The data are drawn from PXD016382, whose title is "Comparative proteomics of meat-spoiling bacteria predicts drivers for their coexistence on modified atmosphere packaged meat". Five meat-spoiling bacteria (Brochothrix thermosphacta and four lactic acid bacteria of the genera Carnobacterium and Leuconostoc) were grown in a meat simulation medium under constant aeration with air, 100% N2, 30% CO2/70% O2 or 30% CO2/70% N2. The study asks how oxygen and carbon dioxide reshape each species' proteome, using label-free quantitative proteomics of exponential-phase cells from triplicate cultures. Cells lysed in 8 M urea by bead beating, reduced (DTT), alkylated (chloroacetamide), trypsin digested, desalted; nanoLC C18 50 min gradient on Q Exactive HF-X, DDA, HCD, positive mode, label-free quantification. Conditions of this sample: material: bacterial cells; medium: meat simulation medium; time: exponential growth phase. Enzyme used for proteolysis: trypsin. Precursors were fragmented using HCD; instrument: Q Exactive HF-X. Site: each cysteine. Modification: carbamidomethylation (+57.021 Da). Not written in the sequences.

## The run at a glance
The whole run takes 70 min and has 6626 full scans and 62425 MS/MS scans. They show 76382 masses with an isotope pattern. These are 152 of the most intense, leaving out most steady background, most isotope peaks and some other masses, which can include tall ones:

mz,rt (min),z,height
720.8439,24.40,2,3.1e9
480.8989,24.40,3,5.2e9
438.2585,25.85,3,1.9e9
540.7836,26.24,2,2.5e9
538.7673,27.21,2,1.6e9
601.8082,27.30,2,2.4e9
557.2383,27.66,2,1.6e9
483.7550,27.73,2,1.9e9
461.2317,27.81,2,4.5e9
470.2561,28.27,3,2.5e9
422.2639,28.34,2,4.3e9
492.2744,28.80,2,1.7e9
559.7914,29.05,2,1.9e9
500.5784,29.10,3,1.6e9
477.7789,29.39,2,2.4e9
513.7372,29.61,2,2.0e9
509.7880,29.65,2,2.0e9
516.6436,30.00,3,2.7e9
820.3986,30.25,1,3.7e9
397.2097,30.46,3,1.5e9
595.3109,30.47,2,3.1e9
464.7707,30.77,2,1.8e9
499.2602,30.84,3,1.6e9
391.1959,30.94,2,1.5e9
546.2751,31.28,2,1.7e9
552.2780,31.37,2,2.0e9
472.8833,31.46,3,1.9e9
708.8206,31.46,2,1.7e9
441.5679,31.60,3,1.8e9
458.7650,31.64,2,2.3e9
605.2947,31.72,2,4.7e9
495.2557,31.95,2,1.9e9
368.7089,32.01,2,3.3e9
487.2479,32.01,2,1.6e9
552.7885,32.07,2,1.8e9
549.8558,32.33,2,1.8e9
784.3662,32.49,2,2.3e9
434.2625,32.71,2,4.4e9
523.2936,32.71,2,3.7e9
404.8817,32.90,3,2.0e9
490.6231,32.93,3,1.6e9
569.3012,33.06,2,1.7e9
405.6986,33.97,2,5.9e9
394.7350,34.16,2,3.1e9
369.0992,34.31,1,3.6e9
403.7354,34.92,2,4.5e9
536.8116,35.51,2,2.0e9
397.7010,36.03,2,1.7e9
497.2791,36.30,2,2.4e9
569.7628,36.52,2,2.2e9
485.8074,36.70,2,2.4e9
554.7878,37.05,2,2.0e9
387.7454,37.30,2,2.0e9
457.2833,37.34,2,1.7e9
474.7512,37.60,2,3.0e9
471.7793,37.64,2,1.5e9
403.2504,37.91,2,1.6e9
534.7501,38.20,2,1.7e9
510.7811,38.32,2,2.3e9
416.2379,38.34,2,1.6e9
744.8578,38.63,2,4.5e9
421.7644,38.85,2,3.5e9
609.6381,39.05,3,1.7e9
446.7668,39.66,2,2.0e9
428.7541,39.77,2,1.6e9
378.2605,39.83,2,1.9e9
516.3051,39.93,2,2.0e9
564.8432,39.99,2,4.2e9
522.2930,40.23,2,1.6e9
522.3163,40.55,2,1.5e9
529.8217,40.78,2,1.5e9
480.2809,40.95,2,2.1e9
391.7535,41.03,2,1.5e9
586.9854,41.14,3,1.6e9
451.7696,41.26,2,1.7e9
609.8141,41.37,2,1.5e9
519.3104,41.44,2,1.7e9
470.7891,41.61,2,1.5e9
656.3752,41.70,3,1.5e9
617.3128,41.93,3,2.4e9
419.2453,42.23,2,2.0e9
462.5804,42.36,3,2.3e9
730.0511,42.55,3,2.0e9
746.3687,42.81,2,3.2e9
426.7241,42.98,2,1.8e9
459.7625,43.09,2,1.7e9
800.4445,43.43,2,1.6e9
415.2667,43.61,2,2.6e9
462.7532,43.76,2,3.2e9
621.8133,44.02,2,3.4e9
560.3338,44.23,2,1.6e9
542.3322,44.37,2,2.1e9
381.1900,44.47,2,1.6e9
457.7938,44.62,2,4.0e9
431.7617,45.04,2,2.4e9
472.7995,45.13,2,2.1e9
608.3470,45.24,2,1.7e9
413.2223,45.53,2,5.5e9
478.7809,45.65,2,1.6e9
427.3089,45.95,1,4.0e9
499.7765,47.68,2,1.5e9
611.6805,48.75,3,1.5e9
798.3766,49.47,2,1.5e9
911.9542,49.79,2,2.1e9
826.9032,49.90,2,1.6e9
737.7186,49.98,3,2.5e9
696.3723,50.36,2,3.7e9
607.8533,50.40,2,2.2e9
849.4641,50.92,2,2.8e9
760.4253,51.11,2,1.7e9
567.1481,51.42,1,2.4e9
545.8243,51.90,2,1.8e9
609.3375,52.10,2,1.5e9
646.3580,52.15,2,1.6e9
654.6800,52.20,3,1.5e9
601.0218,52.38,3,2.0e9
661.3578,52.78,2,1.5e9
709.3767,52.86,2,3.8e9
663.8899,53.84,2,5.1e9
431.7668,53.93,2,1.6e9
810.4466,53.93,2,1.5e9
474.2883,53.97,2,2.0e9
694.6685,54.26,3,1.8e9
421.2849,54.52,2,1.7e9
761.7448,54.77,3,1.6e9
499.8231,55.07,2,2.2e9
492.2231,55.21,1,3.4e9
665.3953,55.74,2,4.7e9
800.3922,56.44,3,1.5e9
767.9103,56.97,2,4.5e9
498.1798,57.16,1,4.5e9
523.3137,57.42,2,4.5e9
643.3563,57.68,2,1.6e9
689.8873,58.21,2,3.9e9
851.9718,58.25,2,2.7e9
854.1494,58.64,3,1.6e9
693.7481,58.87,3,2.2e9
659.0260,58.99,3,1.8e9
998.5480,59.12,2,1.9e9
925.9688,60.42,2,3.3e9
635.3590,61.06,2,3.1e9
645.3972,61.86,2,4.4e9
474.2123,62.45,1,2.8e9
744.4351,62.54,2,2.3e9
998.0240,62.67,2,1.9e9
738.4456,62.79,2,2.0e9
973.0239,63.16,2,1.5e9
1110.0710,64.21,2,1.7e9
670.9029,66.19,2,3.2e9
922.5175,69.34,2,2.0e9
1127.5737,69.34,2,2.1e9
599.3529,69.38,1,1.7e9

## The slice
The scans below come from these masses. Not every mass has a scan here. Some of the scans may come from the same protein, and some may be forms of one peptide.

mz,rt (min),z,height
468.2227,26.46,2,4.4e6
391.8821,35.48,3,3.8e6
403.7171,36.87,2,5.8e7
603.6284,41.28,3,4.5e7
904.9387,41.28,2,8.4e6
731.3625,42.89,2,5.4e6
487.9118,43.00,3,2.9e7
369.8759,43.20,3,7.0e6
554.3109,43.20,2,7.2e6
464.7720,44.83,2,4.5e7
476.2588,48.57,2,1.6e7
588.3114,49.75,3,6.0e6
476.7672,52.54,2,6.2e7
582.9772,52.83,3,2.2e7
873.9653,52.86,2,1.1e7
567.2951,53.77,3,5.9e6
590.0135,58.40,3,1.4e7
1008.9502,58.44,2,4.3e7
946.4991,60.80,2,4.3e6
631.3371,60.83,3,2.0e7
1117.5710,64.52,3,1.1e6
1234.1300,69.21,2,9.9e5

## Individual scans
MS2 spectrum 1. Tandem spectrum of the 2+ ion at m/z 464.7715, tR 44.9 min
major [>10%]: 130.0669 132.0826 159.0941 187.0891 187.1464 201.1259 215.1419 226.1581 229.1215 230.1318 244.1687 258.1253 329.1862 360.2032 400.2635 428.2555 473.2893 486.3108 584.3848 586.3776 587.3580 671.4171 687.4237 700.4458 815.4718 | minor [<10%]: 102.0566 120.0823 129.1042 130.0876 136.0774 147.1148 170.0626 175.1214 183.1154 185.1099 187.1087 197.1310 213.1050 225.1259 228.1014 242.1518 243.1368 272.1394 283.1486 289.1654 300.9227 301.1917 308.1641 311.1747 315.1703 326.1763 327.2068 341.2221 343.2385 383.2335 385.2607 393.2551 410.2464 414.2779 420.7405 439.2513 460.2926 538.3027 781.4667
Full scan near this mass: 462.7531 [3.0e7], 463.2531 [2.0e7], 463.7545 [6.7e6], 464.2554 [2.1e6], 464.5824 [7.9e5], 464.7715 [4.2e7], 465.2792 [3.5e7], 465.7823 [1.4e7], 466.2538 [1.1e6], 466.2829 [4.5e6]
Top hit: AWSGLAVPK [0.99]
Peaks accounted for:
  129.1042 y1-H2O
  130.0876 y1-NH3
  147.1148 y1
  159.0941 imm(W)
  226.1581 y2-H2O
  230.1318 a2
  242.1518 int. GLA
  244.1687 y2
  258.1253 b2
  327.2068 y7-H2O 2+
  329.1862 int. SGLA
  341.2221 int. GLAV
  343.2385 y3
  414.2779 y4
  420.7405 y8-NH3 2+
  584.3848 y6
  671.4171 y7
Likely interfering peptide: ELTLLANR, 2+, precursor 465.28. Ions: y1 175.1214, b2 243.1368, y2 289.1654, y3 360.2032, y4 473.2893, y5 586.3776, y6 687.4237

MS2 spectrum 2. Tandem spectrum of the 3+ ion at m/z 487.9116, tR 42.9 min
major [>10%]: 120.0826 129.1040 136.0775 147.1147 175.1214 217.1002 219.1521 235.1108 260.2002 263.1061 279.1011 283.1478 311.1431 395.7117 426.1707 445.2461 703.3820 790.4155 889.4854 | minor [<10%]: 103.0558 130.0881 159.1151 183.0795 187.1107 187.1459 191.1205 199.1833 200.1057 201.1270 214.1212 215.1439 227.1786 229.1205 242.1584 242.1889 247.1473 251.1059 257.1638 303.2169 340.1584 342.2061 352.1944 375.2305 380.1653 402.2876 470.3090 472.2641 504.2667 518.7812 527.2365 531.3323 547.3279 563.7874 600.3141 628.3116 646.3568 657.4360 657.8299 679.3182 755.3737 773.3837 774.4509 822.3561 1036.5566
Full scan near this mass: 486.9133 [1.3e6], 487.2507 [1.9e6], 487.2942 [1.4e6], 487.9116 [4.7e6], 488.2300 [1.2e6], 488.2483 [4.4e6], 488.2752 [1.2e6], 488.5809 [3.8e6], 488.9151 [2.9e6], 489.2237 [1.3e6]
Top hit: FDYFVSGDEVKR [0.99]
Peaks accounted for:
  120.0826 imm(F)
  136.0775 imm(Y)
  159.1151 int. VS-CO
  175.1214 y1
  187.1107 int. VS
  201.1270 int. EV-CO
  219.1521 int. FV-CO
  229.1205 int. EV
  235.1108 a2
  247.1473 int. FV
  251.1059 int. DY-CO
  257.1638 y4-H2O 2+
  263.1061 b2
  279.1011 int. DY
  283.1478 int. YF-CO
  303.2169 y2
  311.1431 int. YF
  352.1944 y6 2+
  395.7117 y7 2+
  402.2876 y3
  426.1707 b3
  445.2461 y8 2+
  518.7812 y9 2+
  531.3323 y4
  600.3141 y10 2+
  646.3568 y5
  657.8299 y11 2+
  703.3820 y6
  773.3837 y7-NH3
  790.4155 y7
  889.4854 y8
  1036.5566 y9

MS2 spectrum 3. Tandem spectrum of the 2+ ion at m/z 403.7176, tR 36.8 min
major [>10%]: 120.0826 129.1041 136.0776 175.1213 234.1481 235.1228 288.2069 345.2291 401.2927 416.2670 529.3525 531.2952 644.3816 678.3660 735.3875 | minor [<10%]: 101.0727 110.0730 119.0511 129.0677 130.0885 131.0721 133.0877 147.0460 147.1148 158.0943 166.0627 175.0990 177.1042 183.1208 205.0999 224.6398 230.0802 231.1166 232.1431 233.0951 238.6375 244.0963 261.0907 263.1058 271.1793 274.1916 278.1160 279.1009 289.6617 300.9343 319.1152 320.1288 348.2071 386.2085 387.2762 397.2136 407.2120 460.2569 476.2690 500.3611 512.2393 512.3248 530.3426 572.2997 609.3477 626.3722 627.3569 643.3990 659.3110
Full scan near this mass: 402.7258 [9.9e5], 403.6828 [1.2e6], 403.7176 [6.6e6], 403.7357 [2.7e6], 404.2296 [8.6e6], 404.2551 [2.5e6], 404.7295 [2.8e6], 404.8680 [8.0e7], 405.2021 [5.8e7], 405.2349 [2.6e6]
Top hit: AGFDAGIR [0.99]
Peaks accounted for:
  101.0727 a2
  120.0826 imm(F)
  129.0677 b2
  158.0943 y1-NH3
  175.1213 y1
  244.0963 int. DAG
  271.1793 y2-NH3
  288.2069 y2
  320.1288 int. GFD
  345.2291 y3
  416.2670 y4
  531.2952 y5
  678.3660 y6
  735.3875 y7

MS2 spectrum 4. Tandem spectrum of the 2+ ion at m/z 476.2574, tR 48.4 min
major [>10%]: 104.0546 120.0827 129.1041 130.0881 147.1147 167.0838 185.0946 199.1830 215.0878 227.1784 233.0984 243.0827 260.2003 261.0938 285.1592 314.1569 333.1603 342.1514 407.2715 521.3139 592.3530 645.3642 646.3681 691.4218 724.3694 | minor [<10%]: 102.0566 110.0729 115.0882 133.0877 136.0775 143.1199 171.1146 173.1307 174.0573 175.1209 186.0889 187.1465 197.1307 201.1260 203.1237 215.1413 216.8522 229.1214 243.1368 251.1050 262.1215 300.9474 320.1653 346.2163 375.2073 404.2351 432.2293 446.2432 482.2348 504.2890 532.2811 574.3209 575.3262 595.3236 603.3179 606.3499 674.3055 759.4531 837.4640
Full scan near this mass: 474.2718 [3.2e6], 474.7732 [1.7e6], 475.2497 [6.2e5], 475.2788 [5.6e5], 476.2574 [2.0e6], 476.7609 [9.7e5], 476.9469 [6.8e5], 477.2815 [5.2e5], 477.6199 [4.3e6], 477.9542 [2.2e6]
Top hit: EMVANFLK [0.99]
Peaks accounted for:
  102.0566 a1
  104.0546 imm(M)
  120.0827 imm(F)
  129.1041 y1-H2O
  130.0881 y1-NH3
  143.1199 int. VA-CO
  147.1147 y1
  171.1146 int. VA
  186.0889 int. AN
  233.0984 a2
  243.0827 b2-H2O
  260.2003 y2
  261.0938 b2
  262.1215 int. NF
  285.1592 int. VAN
  333.1603 int. ANF
  342.1514 b3-H2O
  346.2163 y6 2+
  375.2073 int. NFL
  407.2715 y3
  432.2293 int. VANF
  446.2432 int. ANFL
  504.2890 y4-NH3
  521.3139 y4
  575.3262 y5-NH3
  592.3530 y5
  674.3055 b6-H2O
  691.4218 y6

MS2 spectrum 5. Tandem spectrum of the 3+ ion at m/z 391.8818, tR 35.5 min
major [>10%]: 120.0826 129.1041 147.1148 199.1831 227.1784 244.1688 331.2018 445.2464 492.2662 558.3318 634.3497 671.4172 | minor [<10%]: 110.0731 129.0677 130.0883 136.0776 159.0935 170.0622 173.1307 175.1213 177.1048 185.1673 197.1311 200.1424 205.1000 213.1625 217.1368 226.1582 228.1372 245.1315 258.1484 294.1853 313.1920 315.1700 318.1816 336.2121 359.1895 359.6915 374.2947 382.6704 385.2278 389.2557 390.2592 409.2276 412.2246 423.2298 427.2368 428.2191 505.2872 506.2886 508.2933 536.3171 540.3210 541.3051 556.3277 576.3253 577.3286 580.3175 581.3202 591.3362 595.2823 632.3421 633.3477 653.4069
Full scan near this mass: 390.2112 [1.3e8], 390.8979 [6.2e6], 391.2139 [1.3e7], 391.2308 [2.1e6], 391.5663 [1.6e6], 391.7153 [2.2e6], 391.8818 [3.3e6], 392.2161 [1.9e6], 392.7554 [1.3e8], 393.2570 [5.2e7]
Top hit: AKPDPEIFEK [0.90]
Peaks accounted for:
  120.0826 imm(F)
  129.1041 y1-H2O
  130.0883 y1-NH3
  147.1148 y1
  200.1424 b2
  258.1484 y2-H2O
  412.2246 b4
  423.2298 y3
  536.3171 y4

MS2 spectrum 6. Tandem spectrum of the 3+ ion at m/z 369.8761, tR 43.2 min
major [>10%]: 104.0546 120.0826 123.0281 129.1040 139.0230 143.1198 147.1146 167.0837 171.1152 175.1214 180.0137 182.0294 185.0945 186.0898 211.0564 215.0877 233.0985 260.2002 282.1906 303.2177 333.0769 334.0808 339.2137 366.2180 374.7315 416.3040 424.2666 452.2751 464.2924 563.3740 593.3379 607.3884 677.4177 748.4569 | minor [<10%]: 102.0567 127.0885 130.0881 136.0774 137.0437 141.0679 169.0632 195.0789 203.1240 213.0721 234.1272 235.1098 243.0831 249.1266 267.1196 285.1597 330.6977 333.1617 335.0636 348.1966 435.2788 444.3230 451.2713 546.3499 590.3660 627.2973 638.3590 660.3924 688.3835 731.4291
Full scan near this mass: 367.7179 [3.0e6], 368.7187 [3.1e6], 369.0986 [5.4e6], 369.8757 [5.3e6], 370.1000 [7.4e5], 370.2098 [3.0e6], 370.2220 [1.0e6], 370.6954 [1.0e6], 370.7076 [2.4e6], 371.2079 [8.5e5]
Against scan 4, this peptide measures about 156.11 Da heavier. Moved by the same mass: that scan's y1 to 303.2177 (y2 here), y2 to 416.3040 (y3 here), y3 to 563.3740 (y4 here), y4 to 677.4177 (y5 here), y5 to 748.4569 (y6 here).
Top hit: EMVANFLKR [0.99]
Peaks accounted for:
  102.0567 a1
  104.0546 imm(M)
  120.0826 imm(F)
  143.1198 int. VA-CO
  171.1152 int. VA
  175.1214 y1
  186.0898 int. AN
  233.0985 a2
  243.0831 b2-H2O
  282.1906 y4 2+
  285.1597 int. VAN
  303.2177 y2
  330.6977 y5-NH3 2+
  333.1617 int. ANF
  339.2137 y5 2+
  366.2180 y6-NH3 2+
  374.7315 y6 2+
  416.3040 y3
  424.2666 y7 2+
  546.3499 y4-NH3
  563.3740 y4
  660.3924 y5-NH3
  677.4177 y5
  731.4291 y6-NH3
  748.4569 y6

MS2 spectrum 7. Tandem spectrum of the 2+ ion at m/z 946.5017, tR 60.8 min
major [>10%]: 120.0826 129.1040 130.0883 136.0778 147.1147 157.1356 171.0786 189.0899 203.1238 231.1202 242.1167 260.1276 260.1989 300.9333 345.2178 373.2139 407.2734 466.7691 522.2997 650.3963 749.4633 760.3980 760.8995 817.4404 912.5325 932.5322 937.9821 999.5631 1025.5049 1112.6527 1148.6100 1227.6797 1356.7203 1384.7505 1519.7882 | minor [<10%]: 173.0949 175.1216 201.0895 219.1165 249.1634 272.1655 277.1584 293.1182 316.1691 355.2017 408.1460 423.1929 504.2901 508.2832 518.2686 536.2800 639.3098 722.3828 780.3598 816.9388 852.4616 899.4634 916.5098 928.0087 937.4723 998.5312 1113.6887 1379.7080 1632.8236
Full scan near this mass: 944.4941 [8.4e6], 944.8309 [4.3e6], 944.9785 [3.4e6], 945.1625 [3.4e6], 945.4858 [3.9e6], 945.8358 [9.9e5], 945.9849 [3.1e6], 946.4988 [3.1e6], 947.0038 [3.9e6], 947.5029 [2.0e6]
Top hit: TSAIYEDLSYVKDFIK [0.99]
Peaks accounted for:
  120.0826 imm(F)
  129.1040 y1-H2O
  130.0883 y1-NH3
  136.0778 imm(Y)
  147.1147 y1
  171.0786 b2-H2O
  189.0899 b2
  242.1167 b3-H2O
  249.1634 int. IY-CO
  260.1276 b3
  260.1989 y2
  272.1655 int. SAI
  277.1584 int. IY
  293.1182 int. YE
  345.2178 a4
  355.2017 b4-H2O
  373.2139 b4
  407.2734 y3
  408.1460 int. YED
  504.2901 y4-H2O
  508.2832 a5
  518.2686 b5-H2O
  522.2997 y4
  536.2800 b5
  650.3963 y5
  749.4633 y6
  760.3980 y12 2+
  760.8995 y12 2+ M+1
  780.3598 b7
  816.9388 y13 2+
  817.4404 y13 2+ M+1
  852.4616 y14 2+
  912.5325 y7
  937.9821 p-NH3 2+
  999.5631 y8
  1112.6527 y9
  1227.6797 y10
  1356.7203 y11
  1519.7882 y12

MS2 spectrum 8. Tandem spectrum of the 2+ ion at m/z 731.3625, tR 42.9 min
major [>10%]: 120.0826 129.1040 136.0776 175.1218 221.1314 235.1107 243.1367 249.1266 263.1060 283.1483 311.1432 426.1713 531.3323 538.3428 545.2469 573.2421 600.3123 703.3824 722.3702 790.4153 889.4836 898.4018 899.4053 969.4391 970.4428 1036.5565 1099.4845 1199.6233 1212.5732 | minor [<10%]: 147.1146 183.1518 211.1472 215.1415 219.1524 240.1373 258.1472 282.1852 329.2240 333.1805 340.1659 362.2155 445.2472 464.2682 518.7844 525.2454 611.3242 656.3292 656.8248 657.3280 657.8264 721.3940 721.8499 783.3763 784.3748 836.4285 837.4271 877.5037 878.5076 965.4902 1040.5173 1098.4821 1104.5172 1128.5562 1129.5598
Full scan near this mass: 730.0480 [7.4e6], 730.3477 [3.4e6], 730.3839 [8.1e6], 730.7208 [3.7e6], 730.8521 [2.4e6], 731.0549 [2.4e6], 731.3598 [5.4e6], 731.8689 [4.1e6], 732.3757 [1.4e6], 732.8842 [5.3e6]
The same neutral mass as scan 2, at another charge and at about the same time. The peaks in common include scan 2's y6, y7, y8, y8 2+, y9, y9 2+, y10 2+ and y11 2+.
Top hit: FDYFVSGDEVKR [0.99]
Peaks accounted for:
  120.0826 imm(F)
  136.0776 imm(Y)
  175.1218 y1
  235.1107 a2
  263.1060 b2
  283.1483 int. YF-CO
  311.1432 int. YF
  426.1713 b3
  445.2472 y8 2+
  518.7844 y9 2+
  525.2454 int. DYFV
  531.3323 y4
  545.2469 a4
  573.2421 b4
  600.3123 y10 2+
  657.8264 y11 2+
  703.3824 y6
  790.4153 y7
  889.4836 y8
  1036.5565 y9
  1199.6233 y10
Likely interfering peptide: AGKPLAPGANPSYQDGAFLGEK, 3+, precursor 730.05. Ions: y1 147.1146, y3 333.1805, b6 538.3428, y7 721.3940, y8 836.4285, b10 877.5037

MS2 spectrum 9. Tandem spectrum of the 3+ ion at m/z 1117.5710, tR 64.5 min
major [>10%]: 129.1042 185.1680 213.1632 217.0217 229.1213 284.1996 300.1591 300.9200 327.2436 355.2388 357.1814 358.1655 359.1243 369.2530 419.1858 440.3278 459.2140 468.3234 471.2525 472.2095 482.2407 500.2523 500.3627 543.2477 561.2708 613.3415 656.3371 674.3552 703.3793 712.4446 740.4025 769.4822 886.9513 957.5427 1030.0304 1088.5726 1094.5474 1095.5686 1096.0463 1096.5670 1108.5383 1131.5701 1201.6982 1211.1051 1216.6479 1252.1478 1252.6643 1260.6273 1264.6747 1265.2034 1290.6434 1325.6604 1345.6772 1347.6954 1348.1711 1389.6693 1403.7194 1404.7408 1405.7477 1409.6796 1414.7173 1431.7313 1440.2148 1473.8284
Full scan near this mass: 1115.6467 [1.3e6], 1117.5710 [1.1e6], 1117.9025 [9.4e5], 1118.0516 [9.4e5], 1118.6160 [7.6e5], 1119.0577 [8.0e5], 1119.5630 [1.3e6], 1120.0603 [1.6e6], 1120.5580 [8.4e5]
Top hit: LDEITEEVYAEALMTHTLGDYQDPDLLVR picked at isotope +1 [0.90]
Peaks accounted for:
  229.1213 b2
  358.1655 b3
  459.2140 int. DEIT
  471.2525 b4
  500.3627 y4
  712.4446 y6
  1211.1051 y21 2+
  1252.1478 y22-NH3 2+
  1260.6273 y22 2+
  1290.6434 y11
  1389.6693 y24 2+
  1403.7194 y12
  1440.2148 y25 2+

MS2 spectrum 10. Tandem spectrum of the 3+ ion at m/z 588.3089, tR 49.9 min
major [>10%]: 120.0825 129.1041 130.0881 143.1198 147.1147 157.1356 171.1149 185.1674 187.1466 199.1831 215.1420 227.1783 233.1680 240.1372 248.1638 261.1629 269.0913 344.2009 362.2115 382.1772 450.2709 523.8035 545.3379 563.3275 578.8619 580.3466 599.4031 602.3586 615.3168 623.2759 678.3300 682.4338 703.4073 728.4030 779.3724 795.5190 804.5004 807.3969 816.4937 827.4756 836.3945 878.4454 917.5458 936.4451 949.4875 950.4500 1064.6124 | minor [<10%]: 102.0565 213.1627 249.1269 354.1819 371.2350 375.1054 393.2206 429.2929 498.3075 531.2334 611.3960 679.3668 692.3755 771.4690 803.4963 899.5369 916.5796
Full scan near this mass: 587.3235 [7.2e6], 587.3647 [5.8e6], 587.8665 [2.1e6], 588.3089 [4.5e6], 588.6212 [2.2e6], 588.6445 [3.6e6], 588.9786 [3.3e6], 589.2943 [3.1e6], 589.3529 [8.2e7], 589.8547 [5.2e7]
Top hit: TRLDEIVEDEGLM[+15.9949]VK [0.90]
Peaks accounted for:
  102.0565 imm(E)
  129.1041 y1-H2O
  130.0881 y1-NH3
  147.1147 y1
  393.2206 y3
  563.3275 y5
  615.3168 b5
  692.3755 y6
  728.4030 b6
  807.3969 y7
  827.4756 b7
  936.4451 y8

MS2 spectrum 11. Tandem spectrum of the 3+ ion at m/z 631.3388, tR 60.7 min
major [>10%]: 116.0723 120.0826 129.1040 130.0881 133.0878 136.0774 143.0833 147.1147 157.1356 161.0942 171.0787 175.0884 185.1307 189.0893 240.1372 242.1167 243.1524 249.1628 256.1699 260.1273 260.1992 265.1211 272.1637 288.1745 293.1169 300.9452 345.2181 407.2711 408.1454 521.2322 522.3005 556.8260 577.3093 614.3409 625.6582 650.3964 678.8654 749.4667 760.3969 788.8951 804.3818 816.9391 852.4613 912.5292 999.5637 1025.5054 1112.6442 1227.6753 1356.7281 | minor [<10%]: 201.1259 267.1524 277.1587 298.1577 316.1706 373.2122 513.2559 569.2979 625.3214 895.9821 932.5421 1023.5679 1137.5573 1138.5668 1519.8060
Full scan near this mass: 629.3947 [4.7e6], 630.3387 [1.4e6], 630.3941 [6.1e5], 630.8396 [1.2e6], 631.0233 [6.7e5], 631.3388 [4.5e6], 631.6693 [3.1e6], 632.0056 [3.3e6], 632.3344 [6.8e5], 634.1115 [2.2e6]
Same neutral mass as scan 7, at another charge and at about the same time. The peaks in common include that scan's y7, y8, y9, y10, y11, y12 2+, y13 2+ and y14 2+.
Top hit: TSAIYEDLSYVKDFIK [0.99]
Peaks accounted for:
  120.0826 imm(F)
  129.1040 y1-H2O
  130.0881 y1-NH3
  136.0774 imm(Y)
  147.1147 y1
  157.1356 int. AI-CO
  161.0942 a2
  171.0787 b2-H2O
  185.1307 int. AI
  189.0893 b2
  201.1259 int. LS
  242.1167 b3-H2O
  249.1628 int. IY-CO
  260.1273 b3
  260.1992 y2
  265.1211 int. YE-CO
  272.1637 int. SAI
  277.1587 int. IY
  293.1169 int. YE
  345.2181 a4
  373.2122 b4
  407.2711 y3
  408.1454 int. YED
  521.2322 int. IYED
  522.3005 y4
  556.8260 y9 2+
  614.3409 y10 2+
  625.6582 p-NH3 3+
  650.3964 y5
  678.8654 y11 2+
  749.4667 y6
  760.3969 y12 2+
  816.9391 y13 2+
  852.4613 y14 2+
  895.9821 y15 2+
  912.5292 y7
  999.5637 y8
  1112.6442 y9
  1227.6753 y10
  1356.7281 y11

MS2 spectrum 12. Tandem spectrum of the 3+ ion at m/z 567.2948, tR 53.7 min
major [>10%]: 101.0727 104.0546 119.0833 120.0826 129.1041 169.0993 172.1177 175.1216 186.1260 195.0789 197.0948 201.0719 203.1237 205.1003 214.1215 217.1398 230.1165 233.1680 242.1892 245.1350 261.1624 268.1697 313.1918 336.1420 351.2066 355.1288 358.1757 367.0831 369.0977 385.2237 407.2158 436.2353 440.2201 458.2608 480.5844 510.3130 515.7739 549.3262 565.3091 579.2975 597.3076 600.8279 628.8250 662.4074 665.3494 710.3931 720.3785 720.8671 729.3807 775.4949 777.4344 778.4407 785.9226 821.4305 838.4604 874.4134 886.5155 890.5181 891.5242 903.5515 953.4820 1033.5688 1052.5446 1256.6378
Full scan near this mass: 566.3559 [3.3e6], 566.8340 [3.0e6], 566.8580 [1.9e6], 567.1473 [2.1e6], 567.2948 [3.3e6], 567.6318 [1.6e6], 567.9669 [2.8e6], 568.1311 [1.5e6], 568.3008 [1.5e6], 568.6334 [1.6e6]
Top hit: VNVMGFVDQLPDHTK [0.99]
Peaks accounted for:
  101.0727 imm(Q)
  104.0546 imm(M)
  120.0826 imm(F)
  129.1041 y1-H2O
  186.1260 a2
  197.0948 b2-NH3
  214.1215 b2
  313.1918 b3
  336.1420 int. MGF
  385.2237 y3
  579.2975 y5-H2O
  597.3076 y5
  628.8250 y11 2+
  710.3931 y6
  729.3807 b7-H2O
  821.4305 y7-NH3
  838.4604 y7
  953.4820 y8
  1052.5446 y9
  1256.6378 y11
Likely interfering peptide: LKLDLIGGFR, 2+, precursor 566.36. Ions: y1 175.1216, b2 242.1892, y4 436.2353, y6 662.4074, y7 777.4344, y8 890.5181

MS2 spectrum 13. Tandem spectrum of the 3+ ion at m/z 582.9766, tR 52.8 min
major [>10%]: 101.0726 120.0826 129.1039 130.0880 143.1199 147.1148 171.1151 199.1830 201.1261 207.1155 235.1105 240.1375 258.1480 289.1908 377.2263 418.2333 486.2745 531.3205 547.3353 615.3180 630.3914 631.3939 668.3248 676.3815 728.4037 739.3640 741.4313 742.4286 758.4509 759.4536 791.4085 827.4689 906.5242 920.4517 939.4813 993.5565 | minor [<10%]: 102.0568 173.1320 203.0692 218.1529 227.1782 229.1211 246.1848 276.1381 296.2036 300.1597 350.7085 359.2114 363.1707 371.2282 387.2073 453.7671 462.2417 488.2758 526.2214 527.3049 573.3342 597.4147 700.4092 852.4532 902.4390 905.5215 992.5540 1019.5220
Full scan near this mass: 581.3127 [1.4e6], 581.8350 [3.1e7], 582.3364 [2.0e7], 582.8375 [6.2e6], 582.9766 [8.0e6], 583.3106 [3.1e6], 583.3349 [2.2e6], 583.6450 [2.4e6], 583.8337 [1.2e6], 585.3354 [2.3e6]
Against scan 10, this peptide measures about 16.00 Da lighter. The peaks in common include that scan's b5, b6, b7 and y1. Moved by the same mass: scan 10's y3 to 377.2263, y5 to 547.3353, y6 to 676.3815, y7 to 791.4085, y8 to 920.4517.
Top hit: TRLDEIVEDEGLMVK [0.99]
Peaks accounted for:
  102.0568 imm(E)
  129.1039 y1-H2O
  130.0880 y1-NH3
  147.1148 y1
  246.1848 y2
  300.1597 int. EGL
  377.2263 y3
  486.2745 b4
  547.3353 y5
  615.3180 b5
  676.3815 y6
  700.4092 a6
  728.4037 b6
  791.4085 y7
  827.4689 b7
  902.4390 y8-H2O
  920.4517 y8
  1019.5220 y9
Likely interfering peptide: GLSFQVLEAAK, 2+, precursor 581.83. Ions: b2 171.1151, y2 218.1529, b3 258.1480, y3 289.1908, y4 418.2333, y5 531.3205, y6 630.3914, y7 758.4509, y8 905.5215, y9 992.5540

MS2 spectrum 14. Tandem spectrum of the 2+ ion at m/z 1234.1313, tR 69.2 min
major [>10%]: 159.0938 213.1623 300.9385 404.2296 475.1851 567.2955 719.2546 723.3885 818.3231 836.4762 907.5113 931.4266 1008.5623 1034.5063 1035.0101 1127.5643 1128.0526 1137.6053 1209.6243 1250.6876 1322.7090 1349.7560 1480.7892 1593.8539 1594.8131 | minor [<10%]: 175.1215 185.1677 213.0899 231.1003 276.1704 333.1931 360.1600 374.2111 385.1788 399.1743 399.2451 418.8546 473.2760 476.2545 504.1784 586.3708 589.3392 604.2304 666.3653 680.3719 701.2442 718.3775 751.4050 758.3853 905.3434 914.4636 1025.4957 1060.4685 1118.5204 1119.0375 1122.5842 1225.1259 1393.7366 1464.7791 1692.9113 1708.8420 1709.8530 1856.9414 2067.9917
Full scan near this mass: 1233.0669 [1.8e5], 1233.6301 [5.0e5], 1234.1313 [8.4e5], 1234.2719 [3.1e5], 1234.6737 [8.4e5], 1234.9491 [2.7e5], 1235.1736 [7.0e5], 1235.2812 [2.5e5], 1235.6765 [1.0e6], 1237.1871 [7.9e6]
Top hit: VLWPDFDEDVLETAIGVYQTR picked at isotope +1 [0.99]
Peaks accounted for:
  159.0938 imm(W)
  175.1215 y1
  185.1677 a2
  213.0899 int. PD
  213.1623 b2
  231.1003 int. ET
  276.1704 y2
  360.1600 int. PDF
  399.1743 int. WPD
  399.2451 b3
  404.2296 y3
  475.1851 int. PDFD
  567.2955 y4
  604.2304 int. PDFDE
  666.3653 y5
  723.3885 y6
  836.4762 y7
  907.5113 y8
  1008.5623 y9
  1025.4957 y18-H2O 2+
  1034.5063 y18 2+
  1035.0101 y18 2+ M+1
  1119.0375 y19-NH3 2+
  1127.5643 y19 2+
  1137.6053 y10
  1225.1259 p-NH3 2+
  1250.6876 y11
  1349.7560 y12
  1464.7791 y13
  1708.8420 y15
  1709.8530 y15 M+1
  2067.9917 y18

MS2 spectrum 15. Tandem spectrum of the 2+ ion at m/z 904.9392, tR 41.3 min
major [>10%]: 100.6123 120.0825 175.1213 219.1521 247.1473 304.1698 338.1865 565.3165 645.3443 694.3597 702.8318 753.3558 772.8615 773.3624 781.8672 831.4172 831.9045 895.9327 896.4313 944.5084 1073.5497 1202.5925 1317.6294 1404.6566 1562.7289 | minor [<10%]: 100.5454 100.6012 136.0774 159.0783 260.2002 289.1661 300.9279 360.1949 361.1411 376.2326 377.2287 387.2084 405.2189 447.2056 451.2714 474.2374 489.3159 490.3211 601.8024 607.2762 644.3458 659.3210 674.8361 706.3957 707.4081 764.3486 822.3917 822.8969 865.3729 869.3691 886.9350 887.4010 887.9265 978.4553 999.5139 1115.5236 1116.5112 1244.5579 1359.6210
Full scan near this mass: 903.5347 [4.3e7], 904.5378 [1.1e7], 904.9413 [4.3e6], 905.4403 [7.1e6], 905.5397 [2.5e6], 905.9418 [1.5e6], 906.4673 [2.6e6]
Top hit: FVGTSDEELHENLYR [0.99]
Peaks accounted for:
  120.0825 imm(F)
  136.0774 imm(Y)
  159.0783 int. GT
  175.1213 y1
  219.1521 a2
  247.1473 b2
  304.1698 b3
  338.1865 y2
  361.1411 int. GTSD
  387.2084 b4-H2O
  405.2189 b4
  451.2714 y3
  474.2374 b5-H2O
  565.3165 y4
  601.8024 y9 2+
  607.2762 b6
  659.3210 y10 2+
  694.3597 y5
  702.8318 y11 2+
  753.3558 y12 2+
  772.8615 y13-H2O 2+
  773.3624 y13-H2O 2+ M+1
  781.8672 y13 2+
  822.3917 y14-H2O 2+
  822.8969 y14-NH3 2+
  831.4172 y6
  865.3729 b8
  895.9327 p-H2O 2+
  896.4313 p-NH3 2+
  944.5084 y7
  978.4553 b9
  1073.5497 y8
  1115.5236 b10
  1202.5925 y9
  1244.5579 b11
  1317.6294 y10
  1404.6566 y11
  1562.7289 y13

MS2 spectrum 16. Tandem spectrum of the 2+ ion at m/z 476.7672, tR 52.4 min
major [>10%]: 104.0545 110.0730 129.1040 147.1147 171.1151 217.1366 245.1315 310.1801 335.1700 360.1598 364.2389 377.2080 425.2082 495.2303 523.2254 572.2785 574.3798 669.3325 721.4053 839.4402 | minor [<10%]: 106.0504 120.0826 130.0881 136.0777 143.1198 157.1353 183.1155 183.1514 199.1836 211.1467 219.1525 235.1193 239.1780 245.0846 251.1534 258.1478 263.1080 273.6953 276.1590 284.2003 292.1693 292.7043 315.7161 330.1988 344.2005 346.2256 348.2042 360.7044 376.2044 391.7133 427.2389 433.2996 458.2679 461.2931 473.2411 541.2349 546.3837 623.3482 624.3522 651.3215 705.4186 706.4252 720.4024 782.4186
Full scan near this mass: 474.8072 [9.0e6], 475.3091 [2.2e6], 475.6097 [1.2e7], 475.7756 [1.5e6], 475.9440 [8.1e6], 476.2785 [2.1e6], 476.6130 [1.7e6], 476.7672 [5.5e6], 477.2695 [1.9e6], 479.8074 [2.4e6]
Top hit: LGLPFDYK [0.99]
Peaks accounted for:
  120.0826 imm(F)
  129.1040 y1-H2O
  130.0881 y1-NH3
  136.0777 imm(Y)
  143.1198 a2
  147.1147 y1
  171.1151 b2
  183.1514 int. LP-CO
  211.1467 int. LP
  217.1366 int. PF-CO
  245.1315 int. PF
  263.1080 int. FD
  284.2003 b3
  292.1693 y2-H2O
  310.1801 y2
  335.1700 y5 2+
  360.1598 int. PFD
  391.7133 y6 2+
  425.2082 y3
  523.2254 int. PFDY
  572.2785 y4
  651.3215 y5-H2O
  669.3325 y5
  782.4186 y6
  839.4402 y7
Likely interfering peptide: LLHPIMPFVTEK, 3+, precursor 475.61. Ions: y2 276.1590, b3 364.2389, y3 377.2080, b4 461.2931, b5 574.3798, y5 623.3482, b6 705.4186, y6 720.4024

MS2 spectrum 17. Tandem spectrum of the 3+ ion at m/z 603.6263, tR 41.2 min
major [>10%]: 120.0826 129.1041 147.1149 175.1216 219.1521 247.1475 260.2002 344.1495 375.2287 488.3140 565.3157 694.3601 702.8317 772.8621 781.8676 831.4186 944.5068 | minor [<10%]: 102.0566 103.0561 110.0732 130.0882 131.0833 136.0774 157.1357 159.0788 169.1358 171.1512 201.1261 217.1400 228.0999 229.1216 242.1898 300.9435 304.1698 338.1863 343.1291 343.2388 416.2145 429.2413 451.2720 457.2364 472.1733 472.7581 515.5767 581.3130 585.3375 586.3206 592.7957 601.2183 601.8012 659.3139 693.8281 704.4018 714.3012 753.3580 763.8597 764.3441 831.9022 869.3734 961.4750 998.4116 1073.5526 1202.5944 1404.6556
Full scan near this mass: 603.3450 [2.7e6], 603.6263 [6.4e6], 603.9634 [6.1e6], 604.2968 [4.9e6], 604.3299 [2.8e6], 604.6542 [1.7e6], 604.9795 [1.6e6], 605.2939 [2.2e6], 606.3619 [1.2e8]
The same neutral mass as scan 15, in a different charge state and at about the same time. The peaks in common include scan 15's y8, y9, y9 2+, y10 2+, y11, y11 2+, y12 2+ and y13 2+.
Top hit: FVGTSDEELHENLYR [0.99]
Peaks accounted for:
  102.0566 imm(E)
  110.0732 imm(H)
  120.0826 imm(F)
  131.0833 int. GT-CO
  136.0774 imm(Y)
  159.0788 int. GT
  175.1216 y1
  219.1521 a2
  247.1475 b2
  304.1698 b3
  338.1863 y2
  416.2145 y6 2+
  451.2720 y3
  472.7581 y7 2+
  565.3157 y4
  592.7957 y9-H2O 2+
  601.8012 y9 2+
  659.3139 y10 2+
  693.8281 y11-H2O 2+
  694.3601 y5
  702.8317 y11 2+
  753.3580 y12 2+
  772.8621 y13-H2O 2+
  781.8676 y13 2+
  831.4186 y6
  944.5068 y7
  1073.5526 y8
  1202.5944 y9
  1404.6556 y11

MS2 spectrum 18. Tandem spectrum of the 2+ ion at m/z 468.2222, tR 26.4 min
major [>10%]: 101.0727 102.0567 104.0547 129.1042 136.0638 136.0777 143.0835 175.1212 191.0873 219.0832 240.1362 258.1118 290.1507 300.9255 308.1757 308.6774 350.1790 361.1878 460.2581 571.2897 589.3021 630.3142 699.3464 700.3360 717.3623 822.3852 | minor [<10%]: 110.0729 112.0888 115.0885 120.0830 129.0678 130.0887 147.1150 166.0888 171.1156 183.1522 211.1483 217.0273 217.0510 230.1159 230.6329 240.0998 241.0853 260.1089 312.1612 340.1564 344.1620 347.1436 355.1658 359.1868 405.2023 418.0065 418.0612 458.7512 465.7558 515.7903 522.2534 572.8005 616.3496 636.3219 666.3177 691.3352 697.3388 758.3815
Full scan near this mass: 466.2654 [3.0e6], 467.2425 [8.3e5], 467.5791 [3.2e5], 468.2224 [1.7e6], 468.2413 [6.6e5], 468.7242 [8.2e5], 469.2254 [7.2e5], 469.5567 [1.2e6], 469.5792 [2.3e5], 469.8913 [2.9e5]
Top hit: SMQEVADR [0.99]
Peaks accounted for:
  101.0727 imm(Q)
  102.0567 imm(E)
  104.0547 imm(M)
  112.0888 imm(R-NH3)
  171.1156 int. VA
  175.1212 y1
  191.0873 a2
  219.0832 b2
  230.1159 int. QE-CO
  230.6329 y4 2+
  240.0998 int. QE-H2O
  258.1118 int. QE
  260.1089 int. MQ
  290.1507 y2
  344.1620 y3-NH3
  347.1436 b3
  350.1790 y6-H2O 2+
  359.1868 y6 2+
  361.1878 y3
  460.2581 y4
  571.2897 y5-H2O
  589.3021 y5
  699.3464 y6-H2O
  700.3360 y6-NH3
  717.3623 y6

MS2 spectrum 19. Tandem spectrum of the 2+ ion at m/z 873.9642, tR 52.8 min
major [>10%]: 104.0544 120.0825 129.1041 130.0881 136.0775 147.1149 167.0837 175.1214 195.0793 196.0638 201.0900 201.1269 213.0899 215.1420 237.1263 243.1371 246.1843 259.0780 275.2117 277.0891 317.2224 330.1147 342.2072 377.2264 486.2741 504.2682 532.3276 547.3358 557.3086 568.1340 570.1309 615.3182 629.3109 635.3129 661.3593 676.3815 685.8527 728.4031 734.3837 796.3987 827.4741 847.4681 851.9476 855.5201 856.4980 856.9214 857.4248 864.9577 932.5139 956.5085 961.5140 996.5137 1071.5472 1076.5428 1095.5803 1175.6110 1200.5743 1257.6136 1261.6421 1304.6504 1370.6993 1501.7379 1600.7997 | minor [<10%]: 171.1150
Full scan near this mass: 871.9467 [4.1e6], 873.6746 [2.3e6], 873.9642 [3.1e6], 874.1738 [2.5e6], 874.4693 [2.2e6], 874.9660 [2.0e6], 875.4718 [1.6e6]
The same neutral mass as scan 13, in a different charge state and at about the same time. Recurring here: that scan's b5, b6, b7, y1, y2, y3, y5 and y6.
Top hit: TRLDEIVEDEGLMVK [0.99]
Peaks accounted for:
  104.0544 imm(M)
  129.1041 y1-H2O
  130.0881 y1-NH3
  147.1149 y1
  246.1843 y2
  342.2072 int. EIV
  377.2264 y3
  486.2741 b4
  547.3358 y5
  615.3182 b5
  629.3109 b11 2+
  676.3815 y6
  685.8527 b12 2+
  728.4031 b6
  827.4741 b7
  864.9577 p-H2O 2+
  1071.5472 b9
  1257.6136 b11
  1261.6421 y11
  1370.6993 b12
  1501.7379 b13
  1600.7997 b14

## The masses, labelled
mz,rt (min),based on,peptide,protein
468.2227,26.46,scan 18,SMQEVADR,HAD family phosphatase (A0AAW9K307)
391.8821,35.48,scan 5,AKPDPEIFEK,HAD family phosphatase (A0AAW9K307)
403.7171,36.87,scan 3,AGFDAGIR,HAD family phosphatase (A0AAW9K307)
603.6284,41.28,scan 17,FVGTSDEELHENLYR,HAD family phosphatase (A0AAW9K307)
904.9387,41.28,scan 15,FVGTSDEELHENLYR,HAD family phosphatase (A0AAW9K307)
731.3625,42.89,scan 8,FDYFVSGDEVKR,HAD family phosphatase (A0AAW9K307)
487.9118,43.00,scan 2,FDYFVSGDEVKR,HAD family phosphatase (A0AAW9K307)
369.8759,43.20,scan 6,EMVANFLKR,HAD family phosphatase (A0AAW9K307)
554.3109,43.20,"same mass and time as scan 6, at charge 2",EMVANFLKR,HAD family phosphatase (A0AAW9K307)
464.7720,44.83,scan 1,AWSGLAVPK,HAD family phosphatase (A0AAW9K307)
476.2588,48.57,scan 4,EMVANFLK,HAD family phosphatase (A0AAW9K307)
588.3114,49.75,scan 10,TRLDEIVEDEGLM[+15.9949]VK,HAD family phosphatase (A0AAW9K307)
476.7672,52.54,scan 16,LGLPFDYK,HAD family phosphatase (A0AAW9K307)
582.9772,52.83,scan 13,TRLDEIVEDEGLMVK,HAD family phosphatase (A0AAW9K307)
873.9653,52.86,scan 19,TRLDEIVEDEGLMVK,HAD family phosphatase (A0AAW9K307)
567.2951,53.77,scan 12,VNVMGFVDQLPDHTK,Isoprenyl transferase (A0AAW9K326)
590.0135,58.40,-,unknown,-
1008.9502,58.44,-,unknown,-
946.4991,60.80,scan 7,TSAIYEDLSYVKDFIK,HAD family phosphatase (A0AAW9K307)
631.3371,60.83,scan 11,TSAIYEDLSYVKDFIK,HAD family phosphatase (A0AAW9K307)
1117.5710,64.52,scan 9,LDEITEEVYAEALMTHTLGDYQDPDLLVR picked at isotope +1,Isoprenyl transferase (A0AAW9K326)
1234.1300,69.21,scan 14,VLWPDFDEDVLETAIGVYQTR picked at isotope +1,Isoprenyl transferase (A0AAW9K326)

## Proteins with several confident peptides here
- Scans 1, 2, 3, 4, 5, 6, 7, 8, 10, 11, 13, 15, 16, 17, 18 and 19: 11 peptides of HAD family phosphatase (RAK27_16300, A0AAW9K307). These scans cover residues 25-40, 45-59, 76-90, 116-124, 131-161, 176-183 and 201-216 of its 220 residues.
- Scans 9, 12 and 14: 3 peptides of Isoprenyl transferase (RAK27_05665, A0AAW9K326). These scans cover residues 116-130, 178-206 and 231-251 of its 258 residues.